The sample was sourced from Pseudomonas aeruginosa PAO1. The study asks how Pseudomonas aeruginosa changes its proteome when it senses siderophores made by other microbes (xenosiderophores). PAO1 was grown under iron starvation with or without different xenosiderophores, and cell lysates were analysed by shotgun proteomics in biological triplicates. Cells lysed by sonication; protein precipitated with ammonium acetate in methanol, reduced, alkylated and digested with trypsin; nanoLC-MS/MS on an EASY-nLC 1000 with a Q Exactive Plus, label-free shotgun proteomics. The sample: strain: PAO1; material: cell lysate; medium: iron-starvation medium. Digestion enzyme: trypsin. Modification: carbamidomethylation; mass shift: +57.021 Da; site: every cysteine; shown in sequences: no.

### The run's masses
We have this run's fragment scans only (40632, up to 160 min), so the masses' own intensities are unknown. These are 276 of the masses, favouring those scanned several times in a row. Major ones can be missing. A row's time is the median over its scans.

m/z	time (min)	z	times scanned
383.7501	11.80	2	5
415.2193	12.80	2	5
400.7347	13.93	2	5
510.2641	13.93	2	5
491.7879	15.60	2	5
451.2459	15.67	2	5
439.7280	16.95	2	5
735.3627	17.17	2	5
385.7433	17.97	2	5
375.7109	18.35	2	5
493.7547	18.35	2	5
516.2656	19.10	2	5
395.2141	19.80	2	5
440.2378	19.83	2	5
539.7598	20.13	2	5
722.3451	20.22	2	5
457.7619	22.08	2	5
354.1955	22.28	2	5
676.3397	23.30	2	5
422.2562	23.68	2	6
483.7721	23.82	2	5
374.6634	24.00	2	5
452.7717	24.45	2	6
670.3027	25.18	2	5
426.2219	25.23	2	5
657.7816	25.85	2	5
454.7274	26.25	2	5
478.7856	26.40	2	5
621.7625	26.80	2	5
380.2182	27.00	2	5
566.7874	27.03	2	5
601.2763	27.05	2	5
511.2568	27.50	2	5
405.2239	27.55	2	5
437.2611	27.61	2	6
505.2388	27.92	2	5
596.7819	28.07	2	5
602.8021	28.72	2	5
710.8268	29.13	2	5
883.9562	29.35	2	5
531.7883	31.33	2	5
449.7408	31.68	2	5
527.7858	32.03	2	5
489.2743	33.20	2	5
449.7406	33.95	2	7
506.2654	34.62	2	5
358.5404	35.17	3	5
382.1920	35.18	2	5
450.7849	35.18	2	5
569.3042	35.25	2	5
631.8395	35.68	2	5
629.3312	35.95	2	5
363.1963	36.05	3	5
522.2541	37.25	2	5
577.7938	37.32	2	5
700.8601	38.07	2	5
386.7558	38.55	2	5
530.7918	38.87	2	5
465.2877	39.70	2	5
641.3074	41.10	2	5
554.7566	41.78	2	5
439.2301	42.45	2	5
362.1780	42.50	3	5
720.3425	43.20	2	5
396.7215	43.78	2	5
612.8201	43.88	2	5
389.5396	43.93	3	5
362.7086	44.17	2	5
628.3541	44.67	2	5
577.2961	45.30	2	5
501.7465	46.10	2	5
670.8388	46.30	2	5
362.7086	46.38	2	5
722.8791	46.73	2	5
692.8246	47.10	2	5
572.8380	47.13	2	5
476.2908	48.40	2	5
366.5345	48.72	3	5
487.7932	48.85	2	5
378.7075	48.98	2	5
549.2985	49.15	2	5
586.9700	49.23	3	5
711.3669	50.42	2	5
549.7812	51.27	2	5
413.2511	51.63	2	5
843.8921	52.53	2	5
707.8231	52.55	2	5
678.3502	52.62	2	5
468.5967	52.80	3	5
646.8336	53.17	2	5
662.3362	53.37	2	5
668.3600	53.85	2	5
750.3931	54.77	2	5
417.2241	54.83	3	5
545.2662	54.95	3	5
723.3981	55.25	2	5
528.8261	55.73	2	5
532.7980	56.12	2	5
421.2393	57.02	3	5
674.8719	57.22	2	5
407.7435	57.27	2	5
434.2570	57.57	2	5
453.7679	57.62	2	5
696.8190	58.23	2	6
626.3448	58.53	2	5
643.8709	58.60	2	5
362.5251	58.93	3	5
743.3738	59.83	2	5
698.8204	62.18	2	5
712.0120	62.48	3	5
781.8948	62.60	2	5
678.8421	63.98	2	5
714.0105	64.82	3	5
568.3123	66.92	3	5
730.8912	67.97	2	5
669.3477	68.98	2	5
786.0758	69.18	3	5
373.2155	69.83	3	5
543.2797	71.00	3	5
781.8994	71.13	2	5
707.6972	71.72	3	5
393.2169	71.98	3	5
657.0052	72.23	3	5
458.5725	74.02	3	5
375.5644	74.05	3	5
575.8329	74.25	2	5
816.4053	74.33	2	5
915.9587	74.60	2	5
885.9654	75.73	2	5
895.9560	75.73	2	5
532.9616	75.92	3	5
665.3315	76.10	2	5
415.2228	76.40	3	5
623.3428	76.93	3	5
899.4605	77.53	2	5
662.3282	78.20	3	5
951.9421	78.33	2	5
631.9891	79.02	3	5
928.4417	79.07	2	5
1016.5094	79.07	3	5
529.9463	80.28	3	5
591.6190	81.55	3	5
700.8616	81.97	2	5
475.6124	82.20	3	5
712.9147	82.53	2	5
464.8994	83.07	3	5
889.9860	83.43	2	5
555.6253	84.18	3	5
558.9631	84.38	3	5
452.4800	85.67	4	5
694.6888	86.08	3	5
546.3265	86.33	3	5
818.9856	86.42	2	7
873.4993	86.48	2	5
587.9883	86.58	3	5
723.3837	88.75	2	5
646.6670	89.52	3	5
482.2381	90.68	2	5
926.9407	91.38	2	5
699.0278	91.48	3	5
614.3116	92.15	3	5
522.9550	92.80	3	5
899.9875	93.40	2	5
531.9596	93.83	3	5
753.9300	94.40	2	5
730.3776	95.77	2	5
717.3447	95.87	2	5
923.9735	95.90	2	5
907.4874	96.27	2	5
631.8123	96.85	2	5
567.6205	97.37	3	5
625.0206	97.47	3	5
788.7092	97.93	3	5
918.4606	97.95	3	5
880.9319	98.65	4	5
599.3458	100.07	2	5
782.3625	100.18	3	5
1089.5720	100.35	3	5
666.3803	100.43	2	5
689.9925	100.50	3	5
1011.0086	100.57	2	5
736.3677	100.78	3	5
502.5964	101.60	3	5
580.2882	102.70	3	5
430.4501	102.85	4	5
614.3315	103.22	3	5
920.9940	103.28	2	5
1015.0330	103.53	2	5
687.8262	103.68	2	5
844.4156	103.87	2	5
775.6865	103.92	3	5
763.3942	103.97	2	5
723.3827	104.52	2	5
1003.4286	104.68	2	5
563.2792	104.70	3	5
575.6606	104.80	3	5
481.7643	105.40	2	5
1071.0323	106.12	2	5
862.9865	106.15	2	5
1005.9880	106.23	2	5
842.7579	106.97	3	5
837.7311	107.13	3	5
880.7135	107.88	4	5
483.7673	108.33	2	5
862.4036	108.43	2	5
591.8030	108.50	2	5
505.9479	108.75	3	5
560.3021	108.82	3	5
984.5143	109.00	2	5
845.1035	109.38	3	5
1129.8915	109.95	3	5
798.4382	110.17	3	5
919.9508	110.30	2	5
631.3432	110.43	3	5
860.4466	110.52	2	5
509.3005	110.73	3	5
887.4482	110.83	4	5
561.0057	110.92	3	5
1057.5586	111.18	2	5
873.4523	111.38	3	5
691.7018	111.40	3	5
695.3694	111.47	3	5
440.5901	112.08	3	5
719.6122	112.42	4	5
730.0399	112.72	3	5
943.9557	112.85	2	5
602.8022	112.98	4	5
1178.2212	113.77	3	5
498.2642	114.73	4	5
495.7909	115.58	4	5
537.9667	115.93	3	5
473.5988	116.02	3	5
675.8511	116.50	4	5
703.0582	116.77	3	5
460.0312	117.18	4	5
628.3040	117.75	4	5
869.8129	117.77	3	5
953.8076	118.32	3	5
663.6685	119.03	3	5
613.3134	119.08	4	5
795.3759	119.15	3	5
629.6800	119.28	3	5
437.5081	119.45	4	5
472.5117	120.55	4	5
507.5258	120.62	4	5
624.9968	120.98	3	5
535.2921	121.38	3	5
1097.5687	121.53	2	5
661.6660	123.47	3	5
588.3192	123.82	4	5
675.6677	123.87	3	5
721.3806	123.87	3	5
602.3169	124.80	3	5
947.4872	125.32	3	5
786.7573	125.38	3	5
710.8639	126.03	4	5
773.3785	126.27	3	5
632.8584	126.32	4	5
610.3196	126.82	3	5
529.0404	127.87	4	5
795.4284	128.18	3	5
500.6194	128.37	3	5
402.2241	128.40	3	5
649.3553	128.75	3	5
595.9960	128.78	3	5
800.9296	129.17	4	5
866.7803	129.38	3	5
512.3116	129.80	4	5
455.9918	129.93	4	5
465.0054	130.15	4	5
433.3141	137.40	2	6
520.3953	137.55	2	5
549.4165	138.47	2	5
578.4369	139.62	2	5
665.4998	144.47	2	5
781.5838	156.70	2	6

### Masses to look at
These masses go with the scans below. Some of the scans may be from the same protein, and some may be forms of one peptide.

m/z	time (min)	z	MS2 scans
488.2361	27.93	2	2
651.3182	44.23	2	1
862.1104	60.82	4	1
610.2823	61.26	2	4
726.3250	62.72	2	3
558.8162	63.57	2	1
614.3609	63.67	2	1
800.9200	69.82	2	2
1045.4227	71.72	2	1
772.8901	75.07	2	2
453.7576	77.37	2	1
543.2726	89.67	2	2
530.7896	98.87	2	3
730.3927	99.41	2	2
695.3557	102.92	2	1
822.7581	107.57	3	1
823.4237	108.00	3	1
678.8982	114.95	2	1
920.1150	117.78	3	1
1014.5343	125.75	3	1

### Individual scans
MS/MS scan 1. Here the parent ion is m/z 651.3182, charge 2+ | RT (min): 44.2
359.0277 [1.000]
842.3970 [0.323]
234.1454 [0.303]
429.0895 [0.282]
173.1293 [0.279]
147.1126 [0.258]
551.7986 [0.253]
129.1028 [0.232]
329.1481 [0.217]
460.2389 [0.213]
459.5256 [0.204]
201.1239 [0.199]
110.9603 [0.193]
Shortlist: {"GGVDLDREPESK": "probable, 90%"}
Matched peaks: 129.1028 (y1-H2O), 147.1126 (y1), 234.1454 (y2), 329.1481 (b4), 460.2389 (y4), 842.3970 (b8)

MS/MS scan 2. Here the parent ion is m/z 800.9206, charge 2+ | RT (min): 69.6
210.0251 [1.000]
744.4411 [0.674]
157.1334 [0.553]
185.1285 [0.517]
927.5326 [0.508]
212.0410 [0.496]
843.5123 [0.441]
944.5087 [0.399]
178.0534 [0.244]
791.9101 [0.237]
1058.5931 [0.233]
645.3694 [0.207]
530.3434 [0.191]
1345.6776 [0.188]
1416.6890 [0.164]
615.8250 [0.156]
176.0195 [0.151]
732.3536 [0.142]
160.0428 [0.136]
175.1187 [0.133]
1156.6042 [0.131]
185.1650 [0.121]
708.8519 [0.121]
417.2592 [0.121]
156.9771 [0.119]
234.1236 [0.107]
Shortlist: {"ALADGDSQVVDLGGKR": "secure, 99%"}
Matched peaks: 157.1334 (a2), 175.1187 (y1), 185.1285 (b2), 417.2592 (y4), 530.3434 (y5), 615.8250 (y12^2), 645.3694 (y6), 708.8519 (y14^2), 744.4411 (y7), 791.9101 (prec-H2O^2), 843.5123 (y8), 1058.5931 (y10), 1156.6042 (y11-NH3), 1345.6776 (y13), 1416.6890 (y14)

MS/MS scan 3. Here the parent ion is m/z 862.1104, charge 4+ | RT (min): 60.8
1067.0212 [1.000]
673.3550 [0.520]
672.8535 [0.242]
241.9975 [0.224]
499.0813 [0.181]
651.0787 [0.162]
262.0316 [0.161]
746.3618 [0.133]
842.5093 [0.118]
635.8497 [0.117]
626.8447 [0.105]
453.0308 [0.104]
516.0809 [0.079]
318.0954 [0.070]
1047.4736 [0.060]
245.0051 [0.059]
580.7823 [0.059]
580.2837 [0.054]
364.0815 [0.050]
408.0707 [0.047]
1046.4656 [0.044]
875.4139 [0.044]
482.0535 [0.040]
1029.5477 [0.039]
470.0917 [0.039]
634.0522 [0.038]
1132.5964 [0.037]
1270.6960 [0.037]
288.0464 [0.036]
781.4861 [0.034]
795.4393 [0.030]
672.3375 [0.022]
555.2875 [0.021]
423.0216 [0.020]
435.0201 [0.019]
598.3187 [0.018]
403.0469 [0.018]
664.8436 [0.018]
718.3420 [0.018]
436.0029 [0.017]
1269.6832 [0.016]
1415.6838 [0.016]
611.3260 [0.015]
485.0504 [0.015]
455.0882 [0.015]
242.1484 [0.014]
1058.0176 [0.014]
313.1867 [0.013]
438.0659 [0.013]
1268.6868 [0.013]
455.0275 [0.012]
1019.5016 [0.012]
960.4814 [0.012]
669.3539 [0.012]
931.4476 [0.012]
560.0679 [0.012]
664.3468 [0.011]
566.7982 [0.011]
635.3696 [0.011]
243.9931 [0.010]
Shortlist: no confident match

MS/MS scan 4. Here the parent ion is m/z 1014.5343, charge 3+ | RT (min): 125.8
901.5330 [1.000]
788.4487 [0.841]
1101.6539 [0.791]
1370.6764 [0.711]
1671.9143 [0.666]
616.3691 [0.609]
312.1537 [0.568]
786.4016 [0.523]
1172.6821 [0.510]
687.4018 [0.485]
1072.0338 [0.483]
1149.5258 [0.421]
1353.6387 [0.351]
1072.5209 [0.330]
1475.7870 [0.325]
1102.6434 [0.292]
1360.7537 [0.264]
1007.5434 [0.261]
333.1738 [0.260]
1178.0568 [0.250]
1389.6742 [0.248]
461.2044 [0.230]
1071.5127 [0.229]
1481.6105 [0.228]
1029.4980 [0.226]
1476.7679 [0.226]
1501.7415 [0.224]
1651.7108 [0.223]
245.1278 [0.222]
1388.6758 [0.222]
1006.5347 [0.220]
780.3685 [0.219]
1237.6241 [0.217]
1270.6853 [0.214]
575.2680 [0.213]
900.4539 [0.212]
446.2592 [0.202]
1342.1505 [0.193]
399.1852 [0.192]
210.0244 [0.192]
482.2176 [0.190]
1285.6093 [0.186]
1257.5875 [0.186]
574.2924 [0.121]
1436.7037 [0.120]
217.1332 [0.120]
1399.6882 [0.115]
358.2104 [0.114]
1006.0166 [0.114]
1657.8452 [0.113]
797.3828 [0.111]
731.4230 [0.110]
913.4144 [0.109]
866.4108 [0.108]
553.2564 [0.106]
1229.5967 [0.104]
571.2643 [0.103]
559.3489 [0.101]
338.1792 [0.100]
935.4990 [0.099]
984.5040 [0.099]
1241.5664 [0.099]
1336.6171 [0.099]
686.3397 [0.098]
Shortlist: {"VTMEINQNVNNLPVDSTASILTAGLLGEK": "secure, 99%"}
Matched peaks: 312.1537 (internal-PVD), 333.1738 (y3), 399.1852 (internal-PVDS), 446.2592 (y4), 461.2044 (b4), 559.3489 (y5), 574.2924 (b5), 616.3691 (y6), 687.4018 (y7), 788.4487 (y8), 901.5330 (y9), 913.4144 (b8-NH3), 1029.4980 (b9), 1101.6539 (y11), 1172.6821 (y12), 1229.5967 (a11), 1257.5875 (b11), 1353.6387 (b12-NH3), 1360.7537 (y14), 1370.6764 (b12), 1475.7870 (y15), 1671.9143 (y17)

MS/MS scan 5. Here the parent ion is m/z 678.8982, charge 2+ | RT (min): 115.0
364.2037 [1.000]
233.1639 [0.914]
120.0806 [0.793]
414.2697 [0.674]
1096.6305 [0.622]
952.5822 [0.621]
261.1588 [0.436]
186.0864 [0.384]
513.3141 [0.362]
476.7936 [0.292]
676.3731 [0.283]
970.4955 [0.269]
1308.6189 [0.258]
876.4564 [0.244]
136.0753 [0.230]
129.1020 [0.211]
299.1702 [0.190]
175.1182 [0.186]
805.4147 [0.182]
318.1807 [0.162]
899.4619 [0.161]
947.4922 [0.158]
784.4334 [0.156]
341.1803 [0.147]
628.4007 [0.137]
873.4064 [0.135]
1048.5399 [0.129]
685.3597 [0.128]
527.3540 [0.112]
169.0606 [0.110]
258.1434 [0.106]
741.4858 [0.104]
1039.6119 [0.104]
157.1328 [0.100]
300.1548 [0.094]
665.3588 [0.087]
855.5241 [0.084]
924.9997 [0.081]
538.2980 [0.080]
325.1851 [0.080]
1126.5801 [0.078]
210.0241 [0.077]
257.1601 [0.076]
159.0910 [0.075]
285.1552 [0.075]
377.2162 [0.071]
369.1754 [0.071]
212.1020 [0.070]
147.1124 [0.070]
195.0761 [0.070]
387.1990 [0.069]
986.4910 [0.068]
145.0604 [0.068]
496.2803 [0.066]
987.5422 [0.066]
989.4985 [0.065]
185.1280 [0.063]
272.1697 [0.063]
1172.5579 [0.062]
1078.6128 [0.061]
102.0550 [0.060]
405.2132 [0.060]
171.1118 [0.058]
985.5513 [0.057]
Shortlist: {"FLGSPNLTLPGIK": "secure, 99%"}
Matched peaks: 120.0806 (imm(F)), 129.1020 (y1-H2O), 145.0604 (internal-GS), 147.1124 (y1), 171.1118 (internal-LG), 212.1020 (internal-PN), 233.1639 (a2), 258.1434 (internal-LGS), 261.1588 (b2), 318.1807 (b3), 325.1851 (internal-PNL), 377.2162 (a4), 387.1990 (b4-H2O), 405.2132 (b4), 414.2697 (y4), 476.7936 (y9^2), 527.3540 (y5), 628.4007 (y6), 741.4858 (y7), 855.5241 (y8), 952.5822 (y9), 1039.6119 (y10), 1078.6128 (y11-H2O), 1096.6305 (y11)

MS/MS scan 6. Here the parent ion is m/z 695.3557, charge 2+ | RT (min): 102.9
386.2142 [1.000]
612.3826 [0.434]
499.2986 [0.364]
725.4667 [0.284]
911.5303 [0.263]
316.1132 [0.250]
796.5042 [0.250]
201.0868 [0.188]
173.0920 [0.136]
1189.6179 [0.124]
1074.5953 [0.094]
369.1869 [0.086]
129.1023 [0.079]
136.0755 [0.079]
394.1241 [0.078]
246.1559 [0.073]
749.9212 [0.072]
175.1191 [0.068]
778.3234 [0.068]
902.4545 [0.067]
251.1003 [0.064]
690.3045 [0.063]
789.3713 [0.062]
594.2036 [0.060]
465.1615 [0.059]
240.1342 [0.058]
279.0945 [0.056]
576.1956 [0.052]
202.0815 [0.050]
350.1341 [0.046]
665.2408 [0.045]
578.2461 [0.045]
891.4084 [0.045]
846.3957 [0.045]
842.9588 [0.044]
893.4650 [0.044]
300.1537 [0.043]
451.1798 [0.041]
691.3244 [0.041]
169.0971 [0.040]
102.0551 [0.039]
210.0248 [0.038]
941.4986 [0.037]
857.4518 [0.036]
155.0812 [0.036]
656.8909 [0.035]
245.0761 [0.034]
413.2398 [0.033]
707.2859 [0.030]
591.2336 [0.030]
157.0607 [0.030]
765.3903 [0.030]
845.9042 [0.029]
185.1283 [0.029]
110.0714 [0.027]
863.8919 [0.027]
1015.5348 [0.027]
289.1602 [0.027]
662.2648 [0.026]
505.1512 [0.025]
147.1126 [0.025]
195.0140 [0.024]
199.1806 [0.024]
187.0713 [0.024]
Shortlist: {"AEDYDALLIPGGR": "secure, 99%"}
Matched peaks: 102.0551 (imm(E)), 136.0755 (imm(Y)), 155.0812 (internal-PG), 173.0920 (a2), 175.1191 (y1), 185.1283 (internal-AL), 187.0713 (internal-DA), 201.0868 (b2), 245.0761 (internal-ED), 289.1602 (y3), 300.1537 (internal-DAL), 316.1132 (b3), 350.1341 (internal-YDA), 369.1869 (y4-NH3), 386.2142 (y4), 394.1241 (internal-DYD), 413.2398 (internal-DALL), 465.1615 (internal-DYDA), 499.2986 (y5), 576.1956 (b5-H2O), 594.2036 (b5), 612.3826 (y6), 665.2408 (b6), 725.4667 (y7), 778.3234 (b7), 796.5042 (y8), 891.4084 (b8), 911.5303 (y9), 1074.5953 (y10), 1189.6179 (y11)

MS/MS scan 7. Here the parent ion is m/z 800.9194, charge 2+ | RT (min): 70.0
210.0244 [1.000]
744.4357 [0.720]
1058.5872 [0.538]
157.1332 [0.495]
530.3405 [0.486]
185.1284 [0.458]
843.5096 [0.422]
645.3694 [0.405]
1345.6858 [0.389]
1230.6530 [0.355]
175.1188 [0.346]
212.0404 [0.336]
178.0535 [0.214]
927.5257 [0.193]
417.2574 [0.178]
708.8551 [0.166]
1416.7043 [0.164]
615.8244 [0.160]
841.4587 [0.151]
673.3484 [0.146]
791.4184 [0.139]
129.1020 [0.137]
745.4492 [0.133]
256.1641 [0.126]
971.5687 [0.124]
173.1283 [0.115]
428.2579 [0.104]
The same precursor as scan 2 and at about the same time. Recurring here: scan 2's y6, y7, y8, y10, y12^2, y13, y14 and y14^2.
Shortlist: {"ALADGDSQVVDLGGKR": "secure, 99%"}
Matched peaks: 157.1332 (a2), 175.1188 (y1), 185.1284 (b2), 256.1641 (b3), 417.2574 (y4), 530.3405 (y5), 615.8244 (y12^2), 645.3694 (y6), 673.3484 (y13^2), 708.8551 (y14^2), 744.4357 (y7), 843.5096 (y8), 971.5687 (y9), 1058.5872 (y10), 1230.6530 (y12), 1345.6858 (y13), 1416.7043 (y14)

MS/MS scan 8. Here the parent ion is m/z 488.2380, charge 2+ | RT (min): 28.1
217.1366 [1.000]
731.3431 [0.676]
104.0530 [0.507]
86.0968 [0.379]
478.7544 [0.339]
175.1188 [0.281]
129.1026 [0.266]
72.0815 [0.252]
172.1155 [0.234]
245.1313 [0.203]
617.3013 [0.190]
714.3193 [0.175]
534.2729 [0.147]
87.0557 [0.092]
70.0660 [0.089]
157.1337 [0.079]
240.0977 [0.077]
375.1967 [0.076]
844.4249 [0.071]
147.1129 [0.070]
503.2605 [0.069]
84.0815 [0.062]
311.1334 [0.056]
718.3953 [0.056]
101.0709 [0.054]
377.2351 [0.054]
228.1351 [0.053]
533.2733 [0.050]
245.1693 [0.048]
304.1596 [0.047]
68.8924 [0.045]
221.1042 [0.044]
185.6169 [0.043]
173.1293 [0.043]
Shortlist: {"MLNNQAER": "secure, 99%"}
Matched peaks: 86.0968 (imm(L/I)), 87.0557 (imm(N)), 101.0709 (imm(Q)), 104.0530 (imm(M)), 175.1188 (y1), 217.1366 (a2), 228.1351 (internal-LN), 245.1313 (b2), 304.1596 (y2), 375.1967 (y3), 503.2605 (y4), 617.3013 (y5), 714.3193 (y6-NH3), 731.3431 (y6), 844.4249 (y7)

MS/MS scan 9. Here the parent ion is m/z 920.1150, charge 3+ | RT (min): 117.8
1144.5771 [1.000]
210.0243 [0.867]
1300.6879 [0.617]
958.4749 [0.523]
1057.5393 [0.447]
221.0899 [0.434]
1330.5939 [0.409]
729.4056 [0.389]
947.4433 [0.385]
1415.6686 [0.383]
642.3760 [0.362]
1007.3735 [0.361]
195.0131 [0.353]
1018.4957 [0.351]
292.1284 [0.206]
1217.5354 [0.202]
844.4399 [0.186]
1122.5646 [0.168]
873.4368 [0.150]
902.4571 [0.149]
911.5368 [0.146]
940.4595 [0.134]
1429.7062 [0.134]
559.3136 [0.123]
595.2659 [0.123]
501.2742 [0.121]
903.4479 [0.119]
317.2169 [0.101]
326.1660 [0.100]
Shortlist: {"YGAADGN[+0.9840]GHYPLLQGVSVNDSPLDGIK": "probable, 85%", "none of these": "outside chance, 15%"}
Matched peaks: 221.0899 (b2), 292.1284 (b3), 317.2169 (y3), 326.1660 (internal-PLD), 642.3760 (y6), 729.4056 (y7), 844.4399 (y8), 940.4595 (y9-H2O), 958.4749 (y9), 1007.3735 (b10), 1057.5393 (y10), 1144.5771 (y11), 1330.5939 (b13)

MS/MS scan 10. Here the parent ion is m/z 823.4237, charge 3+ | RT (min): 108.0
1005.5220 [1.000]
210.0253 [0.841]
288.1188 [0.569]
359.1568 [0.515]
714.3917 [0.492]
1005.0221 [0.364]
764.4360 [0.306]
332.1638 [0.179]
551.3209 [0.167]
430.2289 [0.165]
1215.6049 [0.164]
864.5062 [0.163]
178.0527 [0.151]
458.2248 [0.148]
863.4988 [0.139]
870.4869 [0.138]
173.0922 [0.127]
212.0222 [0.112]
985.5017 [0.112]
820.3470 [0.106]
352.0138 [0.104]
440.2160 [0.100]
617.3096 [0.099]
Shortlist: {"TADAVPGGSKDYDVNLVNVGAIYK as its M+2 isotope": "probable, 90%"}
Matched peaks: 173.0922 (b2), 288.1188 (b3), 359.1568 (b4), 430.2289 (a5), 440.2160 (b5-H2O), 458.2248 (b5), 551.3209 (y5), 764.4360 (y7), 863.4988 (y8), 864.5062 (y8 iso1), 1005.0221 (y19^2), 1005.5220 (y19^2 iso1)

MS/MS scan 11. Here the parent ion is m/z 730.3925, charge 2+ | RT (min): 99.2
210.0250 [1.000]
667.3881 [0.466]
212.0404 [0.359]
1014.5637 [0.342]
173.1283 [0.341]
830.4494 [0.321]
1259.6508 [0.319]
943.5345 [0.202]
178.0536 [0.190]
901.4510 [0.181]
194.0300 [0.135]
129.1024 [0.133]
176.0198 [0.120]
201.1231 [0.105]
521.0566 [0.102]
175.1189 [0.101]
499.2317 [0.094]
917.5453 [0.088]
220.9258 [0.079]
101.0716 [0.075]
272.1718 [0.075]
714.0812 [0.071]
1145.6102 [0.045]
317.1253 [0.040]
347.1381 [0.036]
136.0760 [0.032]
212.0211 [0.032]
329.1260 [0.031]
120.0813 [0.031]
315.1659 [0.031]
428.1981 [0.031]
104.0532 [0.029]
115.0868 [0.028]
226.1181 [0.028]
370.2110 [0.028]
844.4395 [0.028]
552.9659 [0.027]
Shortlist: {"TVGGMALYPQGLPR": "secure, 99%"}
Matched peaks: 101.0716 (imm(Q)), 104.0532 (imm(M)), 136.0760 (imm(Y)), 173.1283 (a2), 175.1189 (y1), 201.1231 (b2), 226.1181 (internal-PQ), 272.1718 (y2), 315.1659 (b4), 317.1253 (internal-GGMA), 428.1981 (b5-H2O), 499.2317 (b6-H2O), 667.3881 (y6), 830.4494 (y7), 943.5345 (y8), 1014.5637 (y9), 1145.6102 (y10), 1259.6508 (y12)

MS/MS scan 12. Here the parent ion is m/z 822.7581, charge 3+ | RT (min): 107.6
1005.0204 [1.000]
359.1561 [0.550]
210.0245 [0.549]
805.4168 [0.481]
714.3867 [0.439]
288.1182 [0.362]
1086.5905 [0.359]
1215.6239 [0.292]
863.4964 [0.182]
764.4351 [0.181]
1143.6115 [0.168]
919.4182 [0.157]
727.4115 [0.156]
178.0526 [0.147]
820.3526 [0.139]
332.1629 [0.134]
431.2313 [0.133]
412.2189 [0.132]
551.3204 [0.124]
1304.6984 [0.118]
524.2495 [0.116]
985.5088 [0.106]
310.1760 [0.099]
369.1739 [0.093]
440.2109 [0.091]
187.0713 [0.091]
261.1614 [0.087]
Shortlist: {"TADAVPGGSKDYDVNLVNVGAIYK": "probable, 90%"}
Matched peaks: 187.0713 (internal-AD), 288.1182 (b3), 310.1760 (y2), 359.1561 (b4), 440.2109 (b5-H2O), 551.3204 (y5), 764.4351 (y7), 863.4964 (y8), 1005.0204 (y19^2)

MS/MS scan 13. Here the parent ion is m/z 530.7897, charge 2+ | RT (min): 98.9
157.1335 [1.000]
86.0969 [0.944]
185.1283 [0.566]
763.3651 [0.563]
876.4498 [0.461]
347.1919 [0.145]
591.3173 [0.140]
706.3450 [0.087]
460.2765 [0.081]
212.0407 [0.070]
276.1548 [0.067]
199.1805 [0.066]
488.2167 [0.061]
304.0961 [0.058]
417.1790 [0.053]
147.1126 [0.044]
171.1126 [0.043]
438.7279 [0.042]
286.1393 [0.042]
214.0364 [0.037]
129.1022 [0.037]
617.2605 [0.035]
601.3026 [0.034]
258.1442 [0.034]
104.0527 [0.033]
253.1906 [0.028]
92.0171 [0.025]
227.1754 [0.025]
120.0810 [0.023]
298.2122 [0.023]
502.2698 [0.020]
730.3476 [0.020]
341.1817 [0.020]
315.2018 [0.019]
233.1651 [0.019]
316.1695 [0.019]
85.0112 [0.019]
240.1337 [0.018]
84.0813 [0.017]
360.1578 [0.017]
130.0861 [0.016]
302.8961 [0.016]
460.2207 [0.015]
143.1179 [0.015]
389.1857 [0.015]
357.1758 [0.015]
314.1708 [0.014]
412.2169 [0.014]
Shortlist: {"ALLGDMLAEK": "secure, 99%"}
Matched peaks: 84.0813 (imm(K-NH3)), 86.0969 (imm(L/I)), 104.0527 (imm(M)), 129.1022 (y1-H2O), 130.0861 (y1-NH3), 143.1179 (internal-LG-CO), 147.1126 (y1), 157.1335 (a2), 171.1126 (internal-LG), 185.1283 (b2), 199.1805 (internal-LL-CO), 227.1754 (internal-LL), 258.1442 (y2-H2O), 276.1548 (y2), 286.1393 (internal-LGD), 298.2122 (b3), 304.0961 (internal-GDM), 314.1708 (internal-LAE), 316.1695 (internal-MLA), 347.1919 (y3), 360.1578 (internal-DML), 417.1790 (internal-LGDM), 438.7279 (y8^2), 460.2765 (y4), 591.3173 (y5), 601.3026 (b6), 706.3450 (y6), 763.3651 (y7), 876.4498 (y8)

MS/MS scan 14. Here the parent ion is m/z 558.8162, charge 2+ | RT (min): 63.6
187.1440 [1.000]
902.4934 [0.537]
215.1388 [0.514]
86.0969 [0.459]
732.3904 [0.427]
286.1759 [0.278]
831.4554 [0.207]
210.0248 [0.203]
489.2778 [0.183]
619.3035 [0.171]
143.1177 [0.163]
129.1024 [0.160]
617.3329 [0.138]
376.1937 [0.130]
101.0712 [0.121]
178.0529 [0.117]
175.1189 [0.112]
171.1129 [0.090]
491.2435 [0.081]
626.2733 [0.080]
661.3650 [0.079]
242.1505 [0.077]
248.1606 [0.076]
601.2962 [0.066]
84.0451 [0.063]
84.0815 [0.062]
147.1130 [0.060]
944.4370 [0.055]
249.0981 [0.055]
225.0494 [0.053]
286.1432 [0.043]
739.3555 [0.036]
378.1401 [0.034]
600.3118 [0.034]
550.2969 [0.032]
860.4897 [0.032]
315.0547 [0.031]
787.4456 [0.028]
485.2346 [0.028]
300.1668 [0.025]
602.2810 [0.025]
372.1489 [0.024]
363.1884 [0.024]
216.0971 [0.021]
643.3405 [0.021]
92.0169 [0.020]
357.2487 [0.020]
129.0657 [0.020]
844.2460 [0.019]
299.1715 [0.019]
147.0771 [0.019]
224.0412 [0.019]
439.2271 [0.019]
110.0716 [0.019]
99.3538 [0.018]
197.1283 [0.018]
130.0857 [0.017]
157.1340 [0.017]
Shortlist: {"TLAVLQQDTK": "secure, 99%"}
Matched peaks: 84.0451 (imm(Q-NH3)), 84.0815 (imm(K-NH3)), 86.0969 (imm(L/I)), 101.0712 (imm(Q)), 129.1024 (y1-H2O), 130.0857 (y1-NH3), 143.1177 (internal-AV-CO), 147.1130 (y1), 171.1129 (internal-AV), 187.1440 (a2), 197.1283 (b2-H2O), 215.1388 (b2), 242.1505 (internal-LQ), 248.1606 (y2), 286.1759 (b3), 363.1884 (y3), 372.1489 (internal-QQD), 485.2346 (internal-LQQD), 491.2435 (y4), 550.2969 (prec-NH3^2), 601.2962 (y5-H2O), 602.2810 (y5-NH3), 619.3035 (y5), 732.3904 (y6), 831.4554 (y7), 902.4934 (y8)

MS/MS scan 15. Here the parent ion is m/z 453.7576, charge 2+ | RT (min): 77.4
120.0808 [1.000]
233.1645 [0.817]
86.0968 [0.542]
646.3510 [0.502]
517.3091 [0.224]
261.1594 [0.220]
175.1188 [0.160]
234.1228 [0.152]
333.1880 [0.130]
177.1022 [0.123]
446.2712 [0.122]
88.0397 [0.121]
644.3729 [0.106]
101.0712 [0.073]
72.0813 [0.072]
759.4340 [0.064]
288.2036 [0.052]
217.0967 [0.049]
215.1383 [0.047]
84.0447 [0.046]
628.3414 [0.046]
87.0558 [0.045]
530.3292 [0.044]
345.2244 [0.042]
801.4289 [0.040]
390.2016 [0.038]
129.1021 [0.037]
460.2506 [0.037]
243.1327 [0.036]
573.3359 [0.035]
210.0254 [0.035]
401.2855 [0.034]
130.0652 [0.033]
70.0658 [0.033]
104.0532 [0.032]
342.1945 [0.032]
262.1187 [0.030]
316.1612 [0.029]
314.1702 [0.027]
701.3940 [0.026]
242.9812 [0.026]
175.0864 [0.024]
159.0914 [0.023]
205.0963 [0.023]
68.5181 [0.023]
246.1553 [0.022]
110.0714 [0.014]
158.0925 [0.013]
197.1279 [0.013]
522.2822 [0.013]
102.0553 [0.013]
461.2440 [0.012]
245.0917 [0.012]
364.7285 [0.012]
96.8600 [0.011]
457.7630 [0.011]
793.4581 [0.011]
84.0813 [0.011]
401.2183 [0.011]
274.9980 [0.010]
Shortlist: {"FLEALGTR": "secure, 99%"}
Matched peaks: 84.0447 (imm(E-H2O)), 86.0968 (imm(L/I)), 102.0553 (imm(E)), 120.0808 (imm(F)), 158.0925 (y1-NH3), 175.1188 (y1), 215.1383 (internal-LE-CO), 233.1645 (a2), 243.1327 (internal-LE), 261.1594 (b2), 314.1702 (internal-LEA), 316.1612 (y3-NH3), 333.1880 (y3), 390.2016 (b3), 446.2712 (y4), 517.3091 (y5), 628.3414 (y6-H2O), 646.3510 (y6), 759.4340 (y7)

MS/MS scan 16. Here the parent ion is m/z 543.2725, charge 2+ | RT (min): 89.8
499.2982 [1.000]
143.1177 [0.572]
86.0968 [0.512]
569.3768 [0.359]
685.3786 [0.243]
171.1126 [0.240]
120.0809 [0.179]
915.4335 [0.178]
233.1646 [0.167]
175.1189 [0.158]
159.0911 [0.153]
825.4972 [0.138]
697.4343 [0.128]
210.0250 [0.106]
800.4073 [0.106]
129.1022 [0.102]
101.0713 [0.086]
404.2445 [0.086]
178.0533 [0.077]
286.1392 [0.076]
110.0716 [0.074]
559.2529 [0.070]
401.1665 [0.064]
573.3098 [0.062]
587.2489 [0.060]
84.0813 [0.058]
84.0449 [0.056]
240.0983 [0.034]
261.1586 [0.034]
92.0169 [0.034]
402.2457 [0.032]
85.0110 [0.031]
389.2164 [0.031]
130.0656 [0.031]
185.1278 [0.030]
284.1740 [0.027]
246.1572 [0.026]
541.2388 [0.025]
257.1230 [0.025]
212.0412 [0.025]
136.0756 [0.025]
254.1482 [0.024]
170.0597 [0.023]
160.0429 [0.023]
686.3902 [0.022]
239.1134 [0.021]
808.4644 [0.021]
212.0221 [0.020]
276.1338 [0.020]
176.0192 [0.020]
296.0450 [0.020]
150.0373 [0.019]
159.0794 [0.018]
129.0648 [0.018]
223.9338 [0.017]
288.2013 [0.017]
Shortlist: {"GLDDWPGVAR": "secure, 99%"}
Matched peaks: 86.0968 (imm(L/I)), 143.1177 (a2), 159.0911 (imm(W)), 171.1126 (b2), 175.1189 (y1), 246.1572 (y2), 254.1482 (internal-PGV), 286.1392 (b3), 401.1665 (b4), 402.2457 (y4), 499.2982 (y5), 559.2529 (a5), 587.2489 (b5), 685.3786 (y6), 800.4073 (y7), 915.4335 (y8)
Probably co-isolated: LFQQPALLR, charge 2, m/z 543.33; its peaks: 261.1586 (b2), 288.2013 (y2), 389.2164 (b3), 569.3768 (y5), 697.4343 (y6), 825.4972 (y7)

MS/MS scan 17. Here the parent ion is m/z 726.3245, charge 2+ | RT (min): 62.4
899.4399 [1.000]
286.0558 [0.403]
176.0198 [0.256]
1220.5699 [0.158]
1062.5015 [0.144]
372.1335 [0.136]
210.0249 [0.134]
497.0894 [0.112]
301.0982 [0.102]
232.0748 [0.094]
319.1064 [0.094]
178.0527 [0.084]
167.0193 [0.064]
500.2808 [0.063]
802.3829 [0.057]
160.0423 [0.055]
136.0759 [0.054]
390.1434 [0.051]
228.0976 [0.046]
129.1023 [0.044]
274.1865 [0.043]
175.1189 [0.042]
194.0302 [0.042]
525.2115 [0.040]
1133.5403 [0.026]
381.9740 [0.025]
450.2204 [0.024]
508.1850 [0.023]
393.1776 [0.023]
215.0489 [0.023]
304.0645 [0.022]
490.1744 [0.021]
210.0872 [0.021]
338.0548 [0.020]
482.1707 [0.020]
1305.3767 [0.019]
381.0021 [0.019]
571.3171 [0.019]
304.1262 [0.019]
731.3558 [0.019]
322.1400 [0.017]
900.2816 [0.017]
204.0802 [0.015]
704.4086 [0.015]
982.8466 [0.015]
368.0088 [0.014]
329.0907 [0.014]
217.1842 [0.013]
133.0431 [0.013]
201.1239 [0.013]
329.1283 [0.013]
Shortlist: {"ACSAYPACAPEVR": "secure, 99%"}
Matched peaks: 133.0431 (imm(C(cam))), 136.0759 (imm(Y)), 175.1189 (y1), 204.0802 (a2), 232.0748 (b2), 274.1865 (y2), 301.0982 (b3-H2O), 304.1262 (internal-SAY-H2O), 319.1064 (b3), 322.1400 (internal-SAY), 329.1283 (internal-PAC), 372.1335 (b4-H2O), 390.1434 (b4), 450.2204 (y8^2), 482.1707 (internal-CSAY), 500.2808 (y4), 571.3171 (y5), 731.3558 (y6), 802.3829 (y7), 899.4399 (y8), 1062.5015 (y9), 1133.5403 (y10), 1220.5699 (y11)

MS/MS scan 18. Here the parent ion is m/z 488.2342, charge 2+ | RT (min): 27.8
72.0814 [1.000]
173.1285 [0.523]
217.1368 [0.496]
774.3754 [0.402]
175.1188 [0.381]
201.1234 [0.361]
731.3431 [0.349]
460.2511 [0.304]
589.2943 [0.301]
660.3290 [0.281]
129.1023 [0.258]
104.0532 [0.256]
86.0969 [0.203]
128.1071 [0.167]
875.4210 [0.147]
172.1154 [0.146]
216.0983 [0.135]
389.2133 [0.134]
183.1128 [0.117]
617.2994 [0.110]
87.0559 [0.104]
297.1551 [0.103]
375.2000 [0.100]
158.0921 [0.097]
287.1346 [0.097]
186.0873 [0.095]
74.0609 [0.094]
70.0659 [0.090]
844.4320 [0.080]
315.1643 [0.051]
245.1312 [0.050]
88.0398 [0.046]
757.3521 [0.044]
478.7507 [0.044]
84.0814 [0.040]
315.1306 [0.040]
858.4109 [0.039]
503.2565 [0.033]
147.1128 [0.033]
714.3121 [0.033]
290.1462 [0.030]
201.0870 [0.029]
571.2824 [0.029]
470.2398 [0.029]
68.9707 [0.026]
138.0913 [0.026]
Same precursor as scan 8 and at about the same time. The peaks in common include that scan's b2, y1, y3, y4, y5, y6 and y7.
Shortlist: {"MLNNQAER": "probable, 90%"}
Matched peaks: 86.0969 (imm(L/I)), 87.0559 (imm(N)), 104.0532 (imm(M)), 158.0921 (y1-NH3), 175.1188 (y1), 217.1368 (a2), 245.1312 (b2), 287.1346 (y2-NH3), 375.2000 (y3), 503.2565 (y4), 617.2994 (y5), 714.3121 (y6-NH3), 731.3431 (y6), 844.4320 (y7)
Probably co-isolated: VTNAEAVDR, charge 2, m/z 487.75; its peaks: 201.1234 (b2), 290.1462 (y2), 315.1643 (b3), 389.2133 (y3), 460.2511 (y4), 589.2943 (y5), 660.3290 (y6), 774.3754 (y7), 875.4210 (y8)

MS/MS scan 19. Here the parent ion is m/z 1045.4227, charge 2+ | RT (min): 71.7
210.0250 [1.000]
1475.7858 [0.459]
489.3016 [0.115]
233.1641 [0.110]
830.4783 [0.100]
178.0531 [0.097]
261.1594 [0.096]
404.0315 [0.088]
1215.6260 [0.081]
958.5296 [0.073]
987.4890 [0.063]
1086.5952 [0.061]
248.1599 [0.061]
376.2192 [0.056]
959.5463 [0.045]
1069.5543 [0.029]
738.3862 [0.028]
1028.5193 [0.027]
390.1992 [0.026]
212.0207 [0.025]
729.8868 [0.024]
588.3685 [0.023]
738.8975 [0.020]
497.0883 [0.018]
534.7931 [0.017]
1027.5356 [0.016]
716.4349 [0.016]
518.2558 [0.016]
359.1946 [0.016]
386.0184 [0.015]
Shortlist: no confident match

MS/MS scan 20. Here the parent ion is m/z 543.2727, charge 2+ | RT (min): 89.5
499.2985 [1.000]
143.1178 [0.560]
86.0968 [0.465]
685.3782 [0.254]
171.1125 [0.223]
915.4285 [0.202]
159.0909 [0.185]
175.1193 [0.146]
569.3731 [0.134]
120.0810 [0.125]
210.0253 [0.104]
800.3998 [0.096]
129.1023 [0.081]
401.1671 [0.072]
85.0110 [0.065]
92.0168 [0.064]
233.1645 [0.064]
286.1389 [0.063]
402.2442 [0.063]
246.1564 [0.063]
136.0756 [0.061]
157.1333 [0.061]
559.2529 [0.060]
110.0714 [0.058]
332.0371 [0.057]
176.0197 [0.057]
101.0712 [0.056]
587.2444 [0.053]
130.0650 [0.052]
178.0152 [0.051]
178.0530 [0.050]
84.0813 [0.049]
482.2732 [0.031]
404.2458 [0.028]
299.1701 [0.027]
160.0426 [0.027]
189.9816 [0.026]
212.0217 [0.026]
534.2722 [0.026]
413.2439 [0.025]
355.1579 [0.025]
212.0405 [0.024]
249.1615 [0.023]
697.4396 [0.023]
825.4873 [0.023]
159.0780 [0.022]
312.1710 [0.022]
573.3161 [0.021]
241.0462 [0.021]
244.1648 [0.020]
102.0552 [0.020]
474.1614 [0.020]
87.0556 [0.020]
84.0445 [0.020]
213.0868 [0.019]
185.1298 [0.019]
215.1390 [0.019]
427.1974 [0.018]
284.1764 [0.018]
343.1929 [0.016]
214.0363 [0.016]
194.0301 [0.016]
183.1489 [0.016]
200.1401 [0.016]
The same precursor as scan 16 and at about the same time. Shared peaks include that scan's b5, y1, y2, y4, y5, y6, y7 and y8.
Shortlist: {"GLDDWPGVAR": "secure, 99%"}
Matched peaks: 86.0968 (imm(L/I)), 143.1178 (a2), 159.0909 (imm(W)), 171.1125 (b2), 175.1193 (y1), 246.1564 (y2), 286.1389 (b3), 343.1929 (y6^2), 401.1671 (b4), 402.2442 (y4), 482.2732 (y5-NH3), 499.2985 (y5), 534.2722 (prec-H2O^2), 559.2529 (a5), 587.2444 (b5), 685.3782 (y6), 800.3998 (y7), 915.4285 (y8)

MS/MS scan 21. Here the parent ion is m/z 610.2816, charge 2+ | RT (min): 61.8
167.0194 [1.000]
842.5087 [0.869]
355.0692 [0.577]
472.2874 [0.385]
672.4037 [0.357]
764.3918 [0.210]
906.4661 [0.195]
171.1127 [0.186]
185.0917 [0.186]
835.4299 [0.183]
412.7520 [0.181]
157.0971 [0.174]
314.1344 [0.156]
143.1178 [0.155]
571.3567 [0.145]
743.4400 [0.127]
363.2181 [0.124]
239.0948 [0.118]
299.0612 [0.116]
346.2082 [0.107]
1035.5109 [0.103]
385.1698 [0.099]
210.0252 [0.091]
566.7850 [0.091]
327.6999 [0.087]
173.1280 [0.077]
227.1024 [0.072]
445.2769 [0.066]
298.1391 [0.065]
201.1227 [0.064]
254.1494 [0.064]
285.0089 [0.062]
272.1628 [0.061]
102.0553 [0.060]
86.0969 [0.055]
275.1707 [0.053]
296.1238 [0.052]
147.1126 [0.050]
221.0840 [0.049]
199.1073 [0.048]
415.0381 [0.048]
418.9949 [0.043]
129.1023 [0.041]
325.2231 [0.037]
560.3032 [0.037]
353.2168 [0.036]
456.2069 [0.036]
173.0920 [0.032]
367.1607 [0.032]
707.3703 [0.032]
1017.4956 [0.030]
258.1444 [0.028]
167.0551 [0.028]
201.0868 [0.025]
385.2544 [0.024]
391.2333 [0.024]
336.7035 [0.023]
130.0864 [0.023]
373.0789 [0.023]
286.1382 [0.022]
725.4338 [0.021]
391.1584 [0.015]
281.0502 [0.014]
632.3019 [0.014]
Shortlist: no confident match

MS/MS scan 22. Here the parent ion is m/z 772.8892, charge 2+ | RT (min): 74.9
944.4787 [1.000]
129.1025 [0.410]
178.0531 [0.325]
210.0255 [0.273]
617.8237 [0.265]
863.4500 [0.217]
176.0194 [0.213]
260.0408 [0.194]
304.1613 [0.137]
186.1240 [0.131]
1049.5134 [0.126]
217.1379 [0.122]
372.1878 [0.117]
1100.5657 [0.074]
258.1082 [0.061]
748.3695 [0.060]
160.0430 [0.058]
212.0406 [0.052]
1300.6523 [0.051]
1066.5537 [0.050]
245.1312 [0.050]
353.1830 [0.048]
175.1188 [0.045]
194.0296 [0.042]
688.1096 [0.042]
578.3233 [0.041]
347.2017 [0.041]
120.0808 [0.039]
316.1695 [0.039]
Shortlist: {"MLAEGVPVGAGTDATR": "probable, 90%"}
Matched peaks: 175.1188 (y1), 217.1379 (a2), 245.1312 (b2), 258.1082 (internal-AEG), 316.1695 (b3), 347.2017 (y3), 748.3695 (y8), 944.4787 (y10), 1100.5657 (y12), 1300.6523 (y14)

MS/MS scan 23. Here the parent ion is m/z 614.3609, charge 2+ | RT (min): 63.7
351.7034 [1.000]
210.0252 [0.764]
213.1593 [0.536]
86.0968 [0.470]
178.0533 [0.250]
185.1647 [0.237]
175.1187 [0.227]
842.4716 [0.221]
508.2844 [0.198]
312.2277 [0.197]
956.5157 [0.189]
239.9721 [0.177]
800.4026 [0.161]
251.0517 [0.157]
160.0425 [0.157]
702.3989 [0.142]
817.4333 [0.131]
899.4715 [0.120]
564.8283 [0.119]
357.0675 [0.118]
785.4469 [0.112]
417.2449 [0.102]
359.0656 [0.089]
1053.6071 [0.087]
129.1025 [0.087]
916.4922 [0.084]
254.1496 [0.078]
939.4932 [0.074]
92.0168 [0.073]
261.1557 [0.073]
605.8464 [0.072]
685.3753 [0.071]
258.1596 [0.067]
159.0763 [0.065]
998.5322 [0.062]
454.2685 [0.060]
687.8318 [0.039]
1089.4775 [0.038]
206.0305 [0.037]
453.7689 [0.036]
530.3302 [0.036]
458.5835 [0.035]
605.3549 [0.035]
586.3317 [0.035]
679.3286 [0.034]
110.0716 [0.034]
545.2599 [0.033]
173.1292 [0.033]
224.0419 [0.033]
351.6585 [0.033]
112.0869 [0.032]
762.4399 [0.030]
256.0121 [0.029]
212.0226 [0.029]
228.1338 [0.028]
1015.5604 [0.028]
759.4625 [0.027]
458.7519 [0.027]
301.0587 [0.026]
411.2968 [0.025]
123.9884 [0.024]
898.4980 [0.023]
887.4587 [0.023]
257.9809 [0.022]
Shortlist: {"VLVVDGGGSLRR": "secure, 99%"}
Matched peaks: 86.0968 (imm(L/I)), 112.0869 (imm(R-NH3)), 175.1187 (y1), 185.1647 (a2), 213.1593 (b2), 312.2277 (b3), 351.7034 (y7^2), 411.2968 (b4), 458.7519 (y9^2), 508.2844 (y10^2), 564.8283 (y11^2), 605.3549 (prec-H2O^2), 605.8464 (prec-NH3^2), 685.3753 (y7-NH3), 702.3989 (y7), 800.4026 (y8-NH3), 817.4333 (y8), 899.4715 (y9-NH3), 916.4922 (y9), 998.5322 (y10-NH3), 1015.5604 (y10), 1053.6071 (b11)

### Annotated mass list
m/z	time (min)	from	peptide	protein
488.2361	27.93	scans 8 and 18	MLNNQAER	Amidohydrolase 3 domain-containing protein (Q9I0E3)
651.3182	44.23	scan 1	GGVDLDREPESK	Ferric aerobactin receptor (Q9HVC0)
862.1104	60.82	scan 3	unknown	-
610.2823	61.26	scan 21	unknown	-
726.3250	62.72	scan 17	ACSAYPACAPEVR	DJ-1/PfpI domain-containing protein (Q9HW65)
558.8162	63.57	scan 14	TLAVLQQDTK	Ferric aerobactin receptor (Q9HVC0)
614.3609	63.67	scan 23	VLVVDGGGSLRR	PA1772
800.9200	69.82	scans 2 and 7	ALADGDSQVVDLGGKR	Amidohydrolase 3 domain-containing protein (Q9I134)
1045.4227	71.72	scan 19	unknown	-
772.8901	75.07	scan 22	MLAEGVPVGAGTDATR	Amidohydrolase 3 domain-containing protein (Q9I0E3)
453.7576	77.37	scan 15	FLEALGTR	DJ-1/PfpI domain-containing protein (Q9HW65)
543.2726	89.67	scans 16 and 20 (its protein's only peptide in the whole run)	GLDDWPGVAR	hmuV (rests on one peptide)
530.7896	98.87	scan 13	ALLGDMLAEK	PA1772
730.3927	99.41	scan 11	TVGGMALYPQGLPR	Amidohydrolase 3 domain-containing protein (Q9I0E3)
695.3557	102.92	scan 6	AEDYDALLIPGGR	DJ-1/PfpI domain-containing protein (Q9HW65)
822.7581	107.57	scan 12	TADAVPGGSKDYDVNLVNVGAIYK	Ferric aerobactin receptor (Q9HVC0)
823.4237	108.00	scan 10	TADAVPGGSKDYDVNLVNVGAIYK as its M+2 isotope	Ferric aerobactin receptor (Q9HVC0)
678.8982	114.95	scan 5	FLGSPNLTLPGIK	Amidohydrolase 3 domain-containing protein (Q9I134)
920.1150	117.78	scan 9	YGAADGN[+0.9840]GHYPLLQGVSVNDSPLDGIK	Ferric aerobactin receptor (Q9HVC0)
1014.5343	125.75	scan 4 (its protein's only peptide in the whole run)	VTMEINQNVNNLPVDSTASILTAGLLGEK	Mce/MlaD domain-containing protein (Q9HVW3) (rests on one peptide)

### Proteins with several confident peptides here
- Scans 1, 9, 10, 12 and 14: 4 peptides of Ferric aerobactin receptor (PA4675, Q9HVC0). These scans cover residues 285-296, 469-492, 521-547 and 583-592 of its 742 residues.
- Scans 2, 5 and 7: 2 peptides of Amidohydrolase 3 domain-containing protein (PA2448, Q9I134). These scans cover residues 64-79 and 318-330 of its 580 residues.
- Scans 6, 15 and 17: 3 peptides of DJ-1/PfpI domain-containing protein (PA4336, Q9HW65). These scans cover residues 79-91, 136-148 and 184-191 of its 194 residues.
- Scans 8, 11, 18 and 22: 3 peptides of Amidohydrolase 3 domain-containing protein (PA2699, Q9I0E3). These scans cover residues 95-102, 423-438 and 456-469 of its 612 residues.
- Scans 13 and 23: 2 peptides of Putative 4-hydroxy-4-methyl-2-oxoglutarate aldolase (PA1772, Q9I2W7). These scans cover residues 60-81 of its 162 residues.